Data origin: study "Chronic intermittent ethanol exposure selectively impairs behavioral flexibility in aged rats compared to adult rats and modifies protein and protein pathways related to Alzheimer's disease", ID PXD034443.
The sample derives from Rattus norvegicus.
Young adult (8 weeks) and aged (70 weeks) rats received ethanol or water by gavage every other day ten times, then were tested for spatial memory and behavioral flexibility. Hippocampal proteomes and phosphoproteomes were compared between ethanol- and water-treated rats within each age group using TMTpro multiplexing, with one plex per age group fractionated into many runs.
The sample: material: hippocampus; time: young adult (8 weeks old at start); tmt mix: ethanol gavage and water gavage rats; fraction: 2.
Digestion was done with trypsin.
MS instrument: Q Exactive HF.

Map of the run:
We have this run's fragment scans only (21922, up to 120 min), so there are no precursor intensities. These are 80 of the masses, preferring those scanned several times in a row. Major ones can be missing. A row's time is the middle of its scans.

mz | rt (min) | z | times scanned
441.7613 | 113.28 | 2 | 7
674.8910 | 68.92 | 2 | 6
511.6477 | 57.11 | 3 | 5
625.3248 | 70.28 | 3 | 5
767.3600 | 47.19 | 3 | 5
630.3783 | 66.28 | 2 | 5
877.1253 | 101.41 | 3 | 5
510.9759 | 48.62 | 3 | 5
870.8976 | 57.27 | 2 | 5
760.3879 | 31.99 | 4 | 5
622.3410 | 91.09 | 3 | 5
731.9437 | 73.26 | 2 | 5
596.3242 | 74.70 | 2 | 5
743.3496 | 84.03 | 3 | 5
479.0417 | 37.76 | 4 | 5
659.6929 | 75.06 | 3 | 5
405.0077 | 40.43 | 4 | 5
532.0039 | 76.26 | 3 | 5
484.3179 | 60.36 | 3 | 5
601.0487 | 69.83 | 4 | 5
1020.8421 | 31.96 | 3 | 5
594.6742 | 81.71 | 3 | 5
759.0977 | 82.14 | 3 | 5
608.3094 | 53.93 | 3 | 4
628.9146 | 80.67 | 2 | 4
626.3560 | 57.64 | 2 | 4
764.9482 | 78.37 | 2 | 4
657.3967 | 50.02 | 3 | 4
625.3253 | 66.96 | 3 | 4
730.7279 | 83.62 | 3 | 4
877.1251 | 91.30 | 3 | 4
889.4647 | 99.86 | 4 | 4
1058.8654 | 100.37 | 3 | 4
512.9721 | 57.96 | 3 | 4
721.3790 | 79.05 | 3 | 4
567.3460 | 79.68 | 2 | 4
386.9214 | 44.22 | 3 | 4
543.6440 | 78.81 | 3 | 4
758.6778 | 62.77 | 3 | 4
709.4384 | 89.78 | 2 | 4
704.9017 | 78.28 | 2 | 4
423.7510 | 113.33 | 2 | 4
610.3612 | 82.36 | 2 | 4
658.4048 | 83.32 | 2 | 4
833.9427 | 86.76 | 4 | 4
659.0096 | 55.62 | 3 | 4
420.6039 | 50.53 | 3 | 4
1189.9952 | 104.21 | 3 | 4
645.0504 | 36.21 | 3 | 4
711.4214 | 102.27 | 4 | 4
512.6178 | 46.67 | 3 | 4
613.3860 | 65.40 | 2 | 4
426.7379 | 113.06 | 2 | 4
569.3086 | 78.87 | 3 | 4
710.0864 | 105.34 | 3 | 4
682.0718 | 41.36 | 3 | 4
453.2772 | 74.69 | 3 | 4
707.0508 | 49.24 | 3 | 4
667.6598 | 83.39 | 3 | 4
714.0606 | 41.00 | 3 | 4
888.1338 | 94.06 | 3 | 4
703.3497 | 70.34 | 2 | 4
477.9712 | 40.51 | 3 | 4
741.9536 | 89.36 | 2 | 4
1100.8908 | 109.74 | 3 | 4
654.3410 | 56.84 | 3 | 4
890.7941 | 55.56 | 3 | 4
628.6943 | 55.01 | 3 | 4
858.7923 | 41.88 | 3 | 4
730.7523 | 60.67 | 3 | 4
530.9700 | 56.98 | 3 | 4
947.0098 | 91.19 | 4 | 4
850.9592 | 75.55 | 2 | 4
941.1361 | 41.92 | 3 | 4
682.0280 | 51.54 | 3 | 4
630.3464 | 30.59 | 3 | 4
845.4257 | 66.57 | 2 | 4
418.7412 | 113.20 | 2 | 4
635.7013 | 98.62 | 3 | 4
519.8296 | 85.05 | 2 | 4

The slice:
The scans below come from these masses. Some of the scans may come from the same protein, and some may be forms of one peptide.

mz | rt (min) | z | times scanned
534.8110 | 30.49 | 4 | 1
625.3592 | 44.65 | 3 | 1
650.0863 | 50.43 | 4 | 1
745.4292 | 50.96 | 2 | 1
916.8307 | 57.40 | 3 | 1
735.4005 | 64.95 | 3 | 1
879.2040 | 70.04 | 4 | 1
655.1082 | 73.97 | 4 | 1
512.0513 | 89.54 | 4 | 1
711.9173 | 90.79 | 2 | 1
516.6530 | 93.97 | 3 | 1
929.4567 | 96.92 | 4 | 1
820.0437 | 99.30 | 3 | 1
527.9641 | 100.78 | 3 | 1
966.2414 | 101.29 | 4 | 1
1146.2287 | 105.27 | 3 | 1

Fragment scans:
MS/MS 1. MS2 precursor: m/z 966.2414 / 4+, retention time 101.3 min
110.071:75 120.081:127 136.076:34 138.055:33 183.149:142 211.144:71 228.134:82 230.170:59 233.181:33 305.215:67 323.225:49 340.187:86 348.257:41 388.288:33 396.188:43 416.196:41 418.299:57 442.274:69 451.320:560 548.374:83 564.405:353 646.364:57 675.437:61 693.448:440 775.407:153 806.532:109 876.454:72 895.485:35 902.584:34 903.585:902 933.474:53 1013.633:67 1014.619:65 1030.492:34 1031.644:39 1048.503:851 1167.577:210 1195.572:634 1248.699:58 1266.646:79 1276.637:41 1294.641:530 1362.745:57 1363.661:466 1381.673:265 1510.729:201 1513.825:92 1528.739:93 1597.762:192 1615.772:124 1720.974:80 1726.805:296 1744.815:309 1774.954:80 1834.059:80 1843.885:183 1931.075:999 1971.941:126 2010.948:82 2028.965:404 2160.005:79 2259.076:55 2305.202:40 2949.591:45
Leading candidate: (tmtpro)-HGFETGDFVSFSEVQGMVQLNGC(cam)QPIEIK(tmtpro) (confidence 99%)
Source protein: Ubiquitin-like modifier-activating enzyme 1 (Uba1, Q5U300)
Assignments:
451.320  y1
564.405  y2
693.448  y3
806.532  y4
903.585  y5
1031.644  y6
1248.699  y8
1362.745  y9
442.274  b1
646.364  b3
775.407  b4
876.454  b5
933.474  b6
1048.503  b7
1195.572  b8
1294.641  b9
1381.673  b10
1528.739  b11
1615.772  b12
1744.815  b13
1843.885  b14
1971.941  b15
2028.965  b16
2160.005  b17
2259.076  b18
675.437  y3-H2O
1013.633  y6-H2O
1014.619  y6-NH3
1030.492  b7-H2O
1276.637  b9-H2O
1363.661  b10-H2O
1510.729  b11-H2O
1597.762  b12-H2O
1726.805  b13-H2O
2010.948  b16-H2O
1167.577  a8
1266.646  a9
183.149  int PI-CO
211.144  int PI
228.134  int VQ
340.187  int PIE
416.196  int VQGM
110.071  immonium H
120.081  immonium F
305.215  intact tag

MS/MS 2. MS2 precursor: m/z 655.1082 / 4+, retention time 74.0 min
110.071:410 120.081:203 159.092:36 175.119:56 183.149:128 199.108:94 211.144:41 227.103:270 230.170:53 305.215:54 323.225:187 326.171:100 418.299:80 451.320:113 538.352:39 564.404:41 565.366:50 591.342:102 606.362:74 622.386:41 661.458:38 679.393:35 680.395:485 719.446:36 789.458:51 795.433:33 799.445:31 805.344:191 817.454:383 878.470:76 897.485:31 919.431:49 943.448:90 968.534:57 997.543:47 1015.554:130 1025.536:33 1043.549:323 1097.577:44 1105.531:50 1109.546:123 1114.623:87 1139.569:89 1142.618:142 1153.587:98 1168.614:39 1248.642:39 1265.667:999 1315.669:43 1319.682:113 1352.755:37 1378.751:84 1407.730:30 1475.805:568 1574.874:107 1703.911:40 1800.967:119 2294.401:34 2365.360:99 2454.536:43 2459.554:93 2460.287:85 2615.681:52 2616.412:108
Leading candidate: unassigned

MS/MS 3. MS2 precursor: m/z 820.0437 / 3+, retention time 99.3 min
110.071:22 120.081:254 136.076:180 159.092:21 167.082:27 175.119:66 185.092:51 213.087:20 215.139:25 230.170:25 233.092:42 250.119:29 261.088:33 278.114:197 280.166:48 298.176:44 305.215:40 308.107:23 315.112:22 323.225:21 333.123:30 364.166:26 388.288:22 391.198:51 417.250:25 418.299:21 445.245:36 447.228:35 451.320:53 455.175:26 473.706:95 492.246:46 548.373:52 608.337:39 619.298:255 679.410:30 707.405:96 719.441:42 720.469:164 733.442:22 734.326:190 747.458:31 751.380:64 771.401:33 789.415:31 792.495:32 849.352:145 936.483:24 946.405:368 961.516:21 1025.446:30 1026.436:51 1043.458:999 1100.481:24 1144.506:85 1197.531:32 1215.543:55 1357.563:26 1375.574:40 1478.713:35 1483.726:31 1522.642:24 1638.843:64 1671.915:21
Leading candidate: YNLTPSIFFC(cam)ATPPDDGNLC(cam)R (confidence 99%)
Source protein: Sorbitol dehydrogenase (Sord, P27867)
Assignments:
175.119  y1
619.298  y5
734.326  y6
849.352  y7
946.405  y8
473.706  y8^2
1043.458  y9
1144.506  y10
1215.543  y11
1375.574  y12
1522.642  y13
278.114  b2
391.198  b3
492.246  b4
789.415  b7
936.483  b8
1025.446  y9-H2O
1026.436  y9-NH3
1197.531  y11-H2O
1357.563  y12-H2O
261.088  b2-NH3
771.401  b7-H2O
250.119  a2
167.082  int PS-H2O
185.092  int PS
213.087  int PD
215.139  int LT
280.166  int PSI-H2O
298.176  int PSI
308.107  int FC(cam)
315.112  int C(cam)AT-H2O
333.123  int C(cam)AT
445.245  int PSIF
455.175  int FFC(cam)
120.081  immonium F
136.076  immonium Y

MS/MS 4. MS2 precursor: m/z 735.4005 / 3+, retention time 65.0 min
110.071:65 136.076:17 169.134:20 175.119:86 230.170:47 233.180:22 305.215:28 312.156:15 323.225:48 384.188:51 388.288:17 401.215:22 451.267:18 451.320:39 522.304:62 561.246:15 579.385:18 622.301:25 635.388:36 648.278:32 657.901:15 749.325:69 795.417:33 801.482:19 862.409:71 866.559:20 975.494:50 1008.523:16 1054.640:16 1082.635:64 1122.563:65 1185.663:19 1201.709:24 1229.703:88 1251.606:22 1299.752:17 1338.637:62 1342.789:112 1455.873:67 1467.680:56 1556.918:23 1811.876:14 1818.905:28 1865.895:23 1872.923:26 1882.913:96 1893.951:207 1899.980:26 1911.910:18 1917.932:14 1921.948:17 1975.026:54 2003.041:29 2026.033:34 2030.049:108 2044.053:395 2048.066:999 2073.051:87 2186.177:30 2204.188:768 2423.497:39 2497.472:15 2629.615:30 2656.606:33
Leading candidate: (tmtpro)-K(tmtpro)ESEFLLTSC(cam)PER (confidence 99%)
Source protein: IgG receptor FcRn large subunit p51 (Fcgrt, P13599)
Assignments:
175.119  y1
401.215  y3
561.246  y4
648.278  y5
749.325  y6
862.409  y7
975.494  y8
1122.563  y9
1251.606  y10
1338.637  y11
1467.680  y12
866.559  b2
1082.635  b4
1229.703  b5
1342.789  b6
1455.873  b7
1556.918  b8
384.188  y3-NH3
1054.640  a4
1201.709  a5
2204.188  precursor
305.215  intact tag

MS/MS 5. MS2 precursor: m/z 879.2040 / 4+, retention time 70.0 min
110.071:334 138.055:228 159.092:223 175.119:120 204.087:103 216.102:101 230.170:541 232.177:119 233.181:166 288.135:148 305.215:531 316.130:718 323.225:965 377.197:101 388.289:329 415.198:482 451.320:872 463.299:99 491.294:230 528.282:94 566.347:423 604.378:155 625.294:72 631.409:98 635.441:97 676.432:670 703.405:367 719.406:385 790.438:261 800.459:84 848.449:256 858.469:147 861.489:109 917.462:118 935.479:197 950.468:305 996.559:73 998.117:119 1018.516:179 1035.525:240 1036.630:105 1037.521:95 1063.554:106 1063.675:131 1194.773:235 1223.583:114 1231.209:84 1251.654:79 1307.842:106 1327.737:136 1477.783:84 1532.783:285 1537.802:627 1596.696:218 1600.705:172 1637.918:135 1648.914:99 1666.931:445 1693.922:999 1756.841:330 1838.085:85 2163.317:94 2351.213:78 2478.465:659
Leading candidate: (tmtpro)-WLDESTPTK(tmtpro)PIDNNAC(cam)LC(cam)SHDK(tmtpro) (confidence 99%)
Source protein: Ubiquitin carboxyl-terminal hydrolase 48 (Usp48, Q76LT8)
Assignments:
451.320  y1
566.347  y2
703.405  y3
790.438  y4
950.468  y5
1063.554  y6
1223.583  y7
491.294  b1
604.378  b2
719.406  b3
848.449  b4
935.479  b5
1666.931  b9
996.559  b12^2
917.462  b5-H2O
1018.516  b6-H2O
1648.914  b9-H2O
463.299  a1
625.294  int PIDNNA
631.409  int PTK(tmtpro)
110.071  immonium H
159.092  immonium W
305.215  intact tag

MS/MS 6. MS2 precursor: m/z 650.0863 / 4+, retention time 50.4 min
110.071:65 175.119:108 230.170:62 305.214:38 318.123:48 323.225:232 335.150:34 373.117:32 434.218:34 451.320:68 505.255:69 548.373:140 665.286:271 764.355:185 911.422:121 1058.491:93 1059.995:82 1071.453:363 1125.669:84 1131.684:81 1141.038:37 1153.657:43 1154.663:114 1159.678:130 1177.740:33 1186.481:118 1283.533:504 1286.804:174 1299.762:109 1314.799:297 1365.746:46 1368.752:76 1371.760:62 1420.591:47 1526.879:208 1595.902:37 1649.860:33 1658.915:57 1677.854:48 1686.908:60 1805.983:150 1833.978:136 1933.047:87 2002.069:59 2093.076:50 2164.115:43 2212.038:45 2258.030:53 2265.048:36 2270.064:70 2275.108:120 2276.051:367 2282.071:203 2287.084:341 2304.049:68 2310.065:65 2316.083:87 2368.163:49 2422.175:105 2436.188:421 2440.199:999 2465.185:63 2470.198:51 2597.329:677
Leading candidate: no confident match

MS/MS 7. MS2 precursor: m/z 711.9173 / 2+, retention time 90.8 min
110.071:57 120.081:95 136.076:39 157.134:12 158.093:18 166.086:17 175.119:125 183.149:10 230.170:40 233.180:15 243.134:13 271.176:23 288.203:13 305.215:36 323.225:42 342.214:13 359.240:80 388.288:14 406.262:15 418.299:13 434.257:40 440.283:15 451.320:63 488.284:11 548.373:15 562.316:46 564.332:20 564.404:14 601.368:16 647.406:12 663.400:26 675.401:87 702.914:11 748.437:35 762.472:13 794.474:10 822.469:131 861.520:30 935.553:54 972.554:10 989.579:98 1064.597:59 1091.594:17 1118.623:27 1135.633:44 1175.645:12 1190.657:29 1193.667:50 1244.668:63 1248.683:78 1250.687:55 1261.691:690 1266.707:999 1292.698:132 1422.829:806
Leading candidate: (tmtpro)-EQLFLEAIR (confidence 99%)
Source protein: IgG receptor FcRn large subunit p51 (Fcgrt, P13599)
Assignments:
175.119  y1
288.203  y2
359.240  y3
488.284  y4
601.368  y5
748.437  y6
861.520  y7
989.579  y8
434.257  b1
562.316  b2
675.401  b3
822.469  b4
935.553  b5
1064.597  b6
1135.633  b7
158.093  y1-NH3
271.176  y2-NH3
342.214  y3-NH3
972.554  y8-NH3
406.262  a1
647.406  a3
794.474  a4
702.914  precursor-H2O^2
1422.829  precursor
120.081  immonium F
305.215  intact tag

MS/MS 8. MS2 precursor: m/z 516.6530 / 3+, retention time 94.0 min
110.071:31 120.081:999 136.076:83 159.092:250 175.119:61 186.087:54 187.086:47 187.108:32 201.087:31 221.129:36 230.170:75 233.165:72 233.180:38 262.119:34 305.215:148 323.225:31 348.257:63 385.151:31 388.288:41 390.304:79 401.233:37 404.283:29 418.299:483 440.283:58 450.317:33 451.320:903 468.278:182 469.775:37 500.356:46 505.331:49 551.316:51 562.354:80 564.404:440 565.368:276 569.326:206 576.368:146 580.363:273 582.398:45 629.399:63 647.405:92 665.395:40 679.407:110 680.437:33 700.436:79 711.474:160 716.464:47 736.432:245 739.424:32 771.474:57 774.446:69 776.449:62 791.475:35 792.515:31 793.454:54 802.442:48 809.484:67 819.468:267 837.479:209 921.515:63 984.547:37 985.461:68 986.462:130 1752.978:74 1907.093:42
Leading candidate: (tmtpro)-LFNGTFLK(tmtpro) (confidence 99%)
Source protein: CCZ1 homolog, vacuolar protein trafficking and biogenesis associated (Ccz1, A0A0G2JUB1)
Assignments:
451.320  y1
564.404  y2
711.474  y3
418.299  b1
565.368  b2
679.407  b3
736.432  b4
837.479  b5
984.547  b6
819.468  b5-H2O
390.304  a1
809.484  a5
262.119  int FN
120.081  immonium F
305.215  intact tag

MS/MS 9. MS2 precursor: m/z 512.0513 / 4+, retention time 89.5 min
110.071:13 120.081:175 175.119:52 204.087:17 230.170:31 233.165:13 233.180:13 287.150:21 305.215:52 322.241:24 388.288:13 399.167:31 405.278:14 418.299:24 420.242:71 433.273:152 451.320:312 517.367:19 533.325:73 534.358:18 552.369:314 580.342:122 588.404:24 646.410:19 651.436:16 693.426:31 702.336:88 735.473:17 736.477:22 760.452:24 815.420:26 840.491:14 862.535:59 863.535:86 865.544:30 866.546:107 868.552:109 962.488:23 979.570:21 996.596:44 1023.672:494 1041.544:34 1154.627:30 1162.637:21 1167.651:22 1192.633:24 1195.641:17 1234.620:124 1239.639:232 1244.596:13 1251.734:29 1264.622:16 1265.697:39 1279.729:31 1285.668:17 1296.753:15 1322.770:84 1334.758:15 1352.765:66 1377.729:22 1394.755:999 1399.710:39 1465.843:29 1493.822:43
Leading candidate: (tmtpro)-QFLFRPWDVTK(tmtpro) (confidence 99%)
Source protein: Ubiquitin-like modifier-activating enzyme 1 (Uba1, Q5U300)
Assignments:
451.320  y1
552.369  y2
651.436  y3
1352.765  y8
1465.843  y9
433.273  b1
580.342  b2
693.426  b3
840.491  b4
996.596  b5
1279.729  b7
1394.755  b8
1493.822  b9
534.358  y2-H2O
1334.758  y8-H2O
979.570  b5-NH3
1377.729  b8-NH3
405.278  a1
1251.734  a7
399.167  int PWD
120.081  immonium F
305.215  intact tag

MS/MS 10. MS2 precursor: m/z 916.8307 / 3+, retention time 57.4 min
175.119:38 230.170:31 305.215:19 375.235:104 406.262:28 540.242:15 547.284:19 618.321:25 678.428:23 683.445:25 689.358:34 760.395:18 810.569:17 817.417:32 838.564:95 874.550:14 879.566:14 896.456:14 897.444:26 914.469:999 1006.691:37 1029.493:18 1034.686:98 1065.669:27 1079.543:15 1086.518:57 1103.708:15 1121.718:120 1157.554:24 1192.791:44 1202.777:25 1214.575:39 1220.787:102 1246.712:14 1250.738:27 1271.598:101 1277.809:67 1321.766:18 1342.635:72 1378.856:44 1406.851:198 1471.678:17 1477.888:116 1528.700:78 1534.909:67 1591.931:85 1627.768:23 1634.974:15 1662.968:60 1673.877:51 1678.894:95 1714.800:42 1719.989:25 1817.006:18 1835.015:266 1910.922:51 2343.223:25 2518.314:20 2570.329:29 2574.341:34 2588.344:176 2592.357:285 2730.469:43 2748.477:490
Leading candidate: (tmtpro)-TK(tmtpro)PVSVGEAGGAGDPGAAAGDSLR (confidence 99%)
Source protein: Nonsense-mediated mRNA decay factor SMG8 (Smg8, D3ZQ80)
Assignments:
175.119  y1
375.235  y3
547.284  y5
618.321  y6
689.358  y7
760.395  y8
817.417  y9
914.469  y10
1029.493  y11
1086.518  y12
1157.554  y13
1214.575  y14
1271.598  y15
1342.635  y16
1471.678  y17
1528.700  y18
1627.768  y19
1714.800  y20
1910.922  y22
2343.223  y23
406.262  b1
838.564  b2
1034.686  b4
1121.718  b5
1220.787  b6
1277.809  b7
1406.851  b8
1477.888  b9
1534.909  b10
1591.931  b11
1662.968  b12
1719.989  b13
1835.015  b14
896.456  y10-H2O
897.444  y10-NH3
1103.708  b5-H2O
1202.777  b6-H2O
1817.006  b14-H2O
810.569  a2
1006.691  a4
1192.791  a6
1378.856  a8
1634.974  a12
2748.477  precursor
305.215  intact tag

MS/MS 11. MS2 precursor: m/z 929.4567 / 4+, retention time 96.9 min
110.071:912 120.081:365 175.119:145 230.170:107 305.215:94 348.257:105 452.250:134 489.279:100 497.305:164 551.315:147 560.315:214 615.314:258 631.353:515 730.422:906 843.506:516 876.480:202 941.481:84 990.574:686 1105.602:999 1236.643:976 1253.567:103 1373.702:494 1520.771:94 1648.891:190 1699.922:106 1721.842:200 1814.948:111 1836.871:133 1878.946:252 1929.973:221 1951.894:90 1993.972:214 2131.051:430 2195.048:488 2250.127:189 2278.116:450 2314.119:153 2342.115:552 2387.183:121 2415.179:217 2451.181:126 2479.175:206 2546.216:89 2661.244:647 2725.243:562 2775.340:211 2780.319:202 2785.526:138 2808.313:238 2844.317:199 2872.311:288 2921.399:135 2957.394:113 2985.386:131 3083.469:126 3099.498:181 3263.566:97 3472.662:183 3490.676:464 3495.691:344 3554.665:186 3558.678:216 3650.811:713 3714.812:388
Leading candidate: (tmtpro)-M(ox)YPIDFEK(tmtpro)DDDSNFHMDFIVAASNLR (confidence 99%)
Source protein: Ubiquitin-like modifier-activating enzyme 1 (Uba1, Q5U300)
Assignments:
175.119  y1
489.279  y4
560.315  y5
631.353  y6
730.422  y7
843.506  y8
990.574  y9
1105.602  y10
1236.643  y11
1373.702  y12
1520.771  y13
1721.842  y15
1836.871  y16
1951.894  y17
2775.340  y21
3263.566  y25
452.250  b1
615.314  b2
1648.891  b8
1878.946  b10
1993.972  b11
2195.048  b13
2342.115  b14
2479.175  b15
2725.243  b17
2872.311  b18
2985.386  b19
3083.469  y24-NH3
551.315  b2-CH4SO
876.480  b5-CH4SO
1699.922  b9-CH4SO
1814.948  b10-CH4SO
1929.973  b11-CH4SO
2131.051  b13-CH4SO
2278.116  b14-CH4SO
2415.179  b15-CH4SO
2546.216  b16-CH4SO
2661.244  b17-CH4SO
2808.313  b18-CH4SO
2921.399  b19-CH4SO
2314.119  a14
2451.181  a15
2844.317  a18
2957.394  a19
3714.812  precursor
110.071  immonium H
120.081  immonium F
305.215  intact tag

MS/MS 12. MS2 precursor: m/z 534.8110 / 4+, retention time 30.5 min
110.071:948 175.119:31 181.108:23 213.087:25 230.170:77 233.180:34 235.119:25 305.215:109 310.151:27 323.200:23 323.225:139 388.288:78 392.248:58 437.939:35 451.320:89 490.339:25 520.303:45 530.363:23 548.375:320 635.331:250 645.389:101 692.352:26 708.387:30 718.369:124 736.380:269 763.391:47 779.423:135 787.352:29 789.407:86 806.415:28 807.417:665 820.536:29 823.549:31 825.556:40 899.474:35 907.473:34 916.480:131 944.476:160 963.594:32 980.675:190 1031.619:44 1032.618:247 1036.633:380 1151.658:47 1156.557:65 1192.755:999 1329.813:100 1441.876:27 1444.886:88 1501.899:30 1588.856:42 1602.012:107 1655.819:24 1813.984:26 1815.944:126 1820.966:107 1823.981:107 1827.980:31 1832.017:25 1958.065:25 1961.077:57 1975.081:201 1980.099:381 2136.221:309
Leading candidate: (tmtpro)-SQDTAHPDK(tmtpro)PK(tmtpro) (confidence 99%)
Source protein: Nonsense-mediated mRNA decay factor SMG8 (Smg8, D3ZQ80)
Assignments:
451.320  y1
548.375  y2
980.675  y3
1192.755  y5
1329.813  y6
1501.899  y8
392.248  b1
520.303  b2
635.331  b3
736.380  b4
807.417  b5
944.476  b6
1156.557  b8
1588.856  b9
530.363  y2-H2O
718.369  b4-H2O
789.407  b5-H2O
708.387  a4
779.423  a5
916.480  a6
2136.221  precursor
213.087  int PD
235.119  int HP
310.151  int TAH
645.389  int PDK(tmtpro)
110.071  immonium H
305.215  intact tag

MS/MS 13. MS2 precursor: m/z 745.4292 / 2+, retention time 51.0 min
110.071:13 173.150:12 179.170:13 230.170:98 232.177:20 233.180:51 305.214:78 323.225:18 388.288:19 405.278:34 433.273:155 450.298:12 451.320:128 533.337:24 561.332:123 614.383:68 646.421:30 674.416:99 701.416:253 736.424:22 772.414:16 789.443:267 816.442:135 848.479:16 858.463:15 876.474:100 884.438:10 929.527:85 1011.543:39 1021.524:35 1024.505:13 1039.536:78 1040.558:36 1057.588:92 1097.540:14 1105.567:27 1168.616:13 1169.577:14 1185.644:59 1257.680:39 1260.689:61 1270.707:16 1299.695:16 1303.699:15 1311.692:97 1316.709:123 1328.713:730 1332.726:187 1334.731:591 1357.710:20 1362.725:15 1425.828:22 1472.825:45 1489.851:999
Leading candidate: (tmtpro)-QQLDSYK(tmtpro) (confidence 99%)
Source protein: Ubiquitin-like modifier-activating enzyme 1 (Uba1, Q5U300)
Assignments:
451.320  y1
614.383  y2
701.416  y3
816.442  y4
929.527  y5
1057.588  y6
433.273  b1
561.332  b2
674.416  b3
789.443  b4
876.474  b5
1039.536  b6
1040.558  y6-NH3
772.414  b4-NH3
858.463  b5-H2O
1021.524  b6-H2O
405.278  a1
533.337  a2
646.421  a3
848.479  a5
1011.543  a6
736.424  precursor-H2O^2
1489.851  precursor
305.214  intact tag

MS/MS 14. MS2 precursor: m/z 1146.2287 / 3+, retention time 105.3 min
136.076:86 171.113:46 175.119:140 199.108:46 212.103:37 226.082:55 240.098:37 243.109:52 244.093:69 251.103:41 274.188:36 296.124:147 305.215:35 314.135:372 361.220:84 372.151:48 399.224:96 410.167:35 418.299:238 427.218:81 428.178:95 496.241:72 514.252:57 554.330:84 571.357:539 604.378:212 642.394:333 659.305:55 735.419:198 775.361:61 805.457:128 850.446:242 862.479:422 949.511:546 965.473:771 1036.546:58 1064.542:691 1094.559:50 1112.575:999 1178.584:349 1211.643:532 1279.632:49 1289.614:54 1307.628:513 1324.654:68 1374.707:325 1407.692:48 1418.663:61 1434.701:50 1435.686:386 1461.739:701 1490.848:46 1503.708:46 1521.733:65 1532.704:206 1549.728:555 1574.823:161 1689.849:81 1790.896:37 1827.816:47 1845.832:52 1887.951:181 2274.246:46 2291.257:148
Leading candidate: (tmtpro)-LWMDDVNEQNPTDISYVYSGYAPLSVR (confidence 99%)
Source protein: Vacuolar protein sorting-associated protein 33A (Vps33a, Q63615)
Assignments:
175.119  y1
274.188  y2
361.220  y3
571.357  y5
642.394  y6
805.457  y7
862.479  y8
949.511  y9
1112.575  y10
1211.643  y11
1374.707  y12
1461.739  y13
1574.823  y14
1689.849  y15
1790.896  y16
1887.951  y17
418.299  b1
604.378  b2
735.419  b3
850.446  b4
965.473  b5
1064.542  b6
1178.584  b7
1307.628  b8
1435.686  b9
1549.728  b10
554.330  y5-NH3
1094.559  y10-H2O
1289.614  b8-H2O
1418.663  b9-NH3
1532.704  b10-NH3
1845.832  b13-NH3
1036.546  a6
1279.632  a8
1407.692  a9
1521.733  a10
171.113  int PT-CO
199.108  int PT
212.103  int NP
226.082  int NE-H2O
243.109  int QN
244.093  int NE
251.103  int SY
296.124  int PTD-H2O
314.135  int PTD
372.151  int NEQ
427.218  int PTDI
428.178  int NPTD
514.252  int PTDIS
136.076  immonium Y
305.215  intact tag

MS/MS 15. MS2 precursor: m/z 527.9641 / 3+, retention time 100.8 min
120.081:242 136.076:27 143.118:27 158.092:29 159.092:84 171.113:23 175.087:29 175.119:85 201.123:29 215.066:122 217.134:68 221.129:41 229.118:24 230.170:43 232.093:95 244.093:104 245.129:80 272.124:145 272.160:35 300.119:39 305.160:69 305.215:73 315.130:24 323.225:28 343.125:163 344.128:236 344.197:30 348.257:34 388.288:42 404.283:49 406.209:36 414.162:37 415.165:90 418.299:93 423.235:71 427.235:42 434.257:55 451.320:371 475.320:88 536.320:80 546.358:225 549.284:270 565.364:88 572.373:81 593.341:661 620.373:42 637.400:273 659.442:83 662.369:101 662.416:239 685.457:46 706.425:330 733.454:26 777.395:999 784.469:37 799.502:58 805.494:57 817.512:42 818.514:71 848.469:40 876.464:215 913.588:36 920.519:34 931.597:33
Leading candidate: (tmtpro)-EDLDVLGLTFR (confidence 50%); else (tmtpro)-EDIDVIGLTFR (confidence 50%)
I/L variants: identical fragment masses.
Source protein: Beta-arrestin-1 (Arrb1, P29066) (or a close relative)
Assignments (first sequence):
175.119  y1
423.235  y3
536.320  y4
593.341  y5
706.425  y6
805.494  y7
920.519  y8
434.257  b1
549.284  b2
662.369  b3
777.395  b4
876.464  b5
158.092  y1-NH3
305.160  y2-NH3
406.209  y3-NH3
848.469  a5
143.118  int LG-CO
171.113  int LG
201.123  int DL-CO
229.118  int DL
272.160  int GLT
120.081  immonium F
305.215  intact tag

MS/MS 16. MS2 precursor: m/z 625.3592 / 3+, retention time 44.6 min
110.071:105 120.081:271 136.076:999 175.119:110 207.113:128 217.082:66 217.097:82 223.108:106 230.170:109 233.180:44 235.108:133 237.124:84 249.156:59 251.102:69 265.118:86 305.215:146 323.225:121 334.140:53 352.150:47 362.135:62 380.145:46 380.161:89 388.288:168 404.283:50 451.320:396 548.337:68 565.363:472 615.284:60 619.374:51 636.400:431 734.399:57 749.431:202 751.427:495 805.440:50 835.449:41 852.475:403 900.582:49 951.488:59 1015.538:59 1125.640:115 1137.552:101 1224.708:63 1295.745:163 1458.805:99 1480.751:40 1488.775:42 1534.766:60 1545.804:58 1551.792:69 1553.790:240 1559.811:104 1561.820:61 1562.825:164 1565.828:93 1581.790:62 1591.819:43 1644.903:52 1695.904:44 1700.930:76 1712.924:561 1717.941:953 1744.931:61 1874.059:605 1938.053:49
Leading candidate: (tmtpro)-K(tmtpro)GESDVAYIQR (confidence 99%)
Source protein: Coiled-coil domain containing 137 (Ccdc137, A0A8I5Y5F8)
Assignments:
175.119  y1
749.431  y6
951.488  y8
1137.552  y10
1125.640  b5
1224.708  b6
1295.745  b7
1458.805  b8
1874.059  precursor
136.076  immonium Y
305.215  intact tag

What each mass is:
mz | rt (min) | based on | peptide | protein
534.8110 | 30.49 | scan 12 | (tmtpro)-SQDTAHPDK(tmtpro)PK(tmtpro) | Smg8
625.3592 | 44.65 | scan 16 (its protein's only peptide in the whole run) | (tmtpro)-K(tmtpro)GESDVAYIQR | Ccdc137 (rests on one peptide)
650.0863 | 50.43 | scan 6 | not assigned | -
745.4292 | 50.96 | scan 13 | (tmtpro)-QQLDSYK(tmtpro) | Uba1
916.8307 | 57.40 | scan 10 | (tmtpro)-TK(tmtpro)PVSVGEAGGAGDPGAAAGDSLR | Smg8
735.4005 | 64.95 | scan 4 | (tmtpro)-K(tmtpro)ESEFLLTSC(cam)PER | Fcgrt
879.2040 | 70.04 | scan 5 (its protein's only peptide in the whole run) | (tmtpro)-WLDESTPTK(tmtpro)PIDNNAC(cam)LC(cam)SHDK(tmtpro) | Usp48 (rests on one peptide)
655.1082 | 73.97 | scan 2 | not assigned | -
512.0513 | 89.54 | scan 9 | (tmtpro)-QFLFRPWDVTK(tmtpro) | Uba1
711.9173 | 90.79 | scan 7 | (tmtpro)-EQLFLEAIR | Fcgrt
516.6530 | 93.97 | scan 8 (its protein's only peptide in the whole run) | (tmtpro)-LFNGTFLK(tmtpro) | Ccz1 (rests on one peptide)
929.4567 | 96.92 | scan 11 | (tmtpro)-M(ox)YPIDFEK(tmtpro)DDDSNFHMDFIVAASNLR | Uba1
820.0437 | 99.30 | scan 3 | YNLTPSIFFC(cam)ATPPDDGNLC(cam)R | Sord
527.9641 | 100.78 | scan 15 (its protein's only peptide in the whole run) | (tmtpro)-EDLDVLGLTFR (I or L uncertain) | Arrb1 (or a close relative) (rests on one peptide)
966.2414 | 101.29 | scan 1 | (tmtpro)-HGFETGDFVSFSEVQGMVQLNGC(cam)QPIEIK(tmtpro) | Uba1
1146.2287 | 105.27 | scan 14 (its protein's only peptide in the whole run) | (tmtpro)-LWMDDVNEQNPTDISYVYSGYAPLSVR | Vps33a (rests on one peptide)

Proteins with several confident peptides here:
- Scans 1, 9, 11 and 13: 4 peptides of Ubiquitin-like modifier-activating enzyme 1 (Uba1, Q5U300). These scans cover residues 240-268, 516-526, 844-869 and 917-923 of its 1058 residues.
- Scans 4 and 7: 2 peptides of IgG receptor FcRn large subunit p51 (Fcgrt, P13599). These scans cover residues 94-102 and 174-186 of its 366 residues.
- Scans 10 and 12: 2 peptides of Nonsense-mediated mRNA decay factor SMG8 (Smg8, D3ZQ80). These scans cover residues 94-117 and 282-292 of its 991 residues.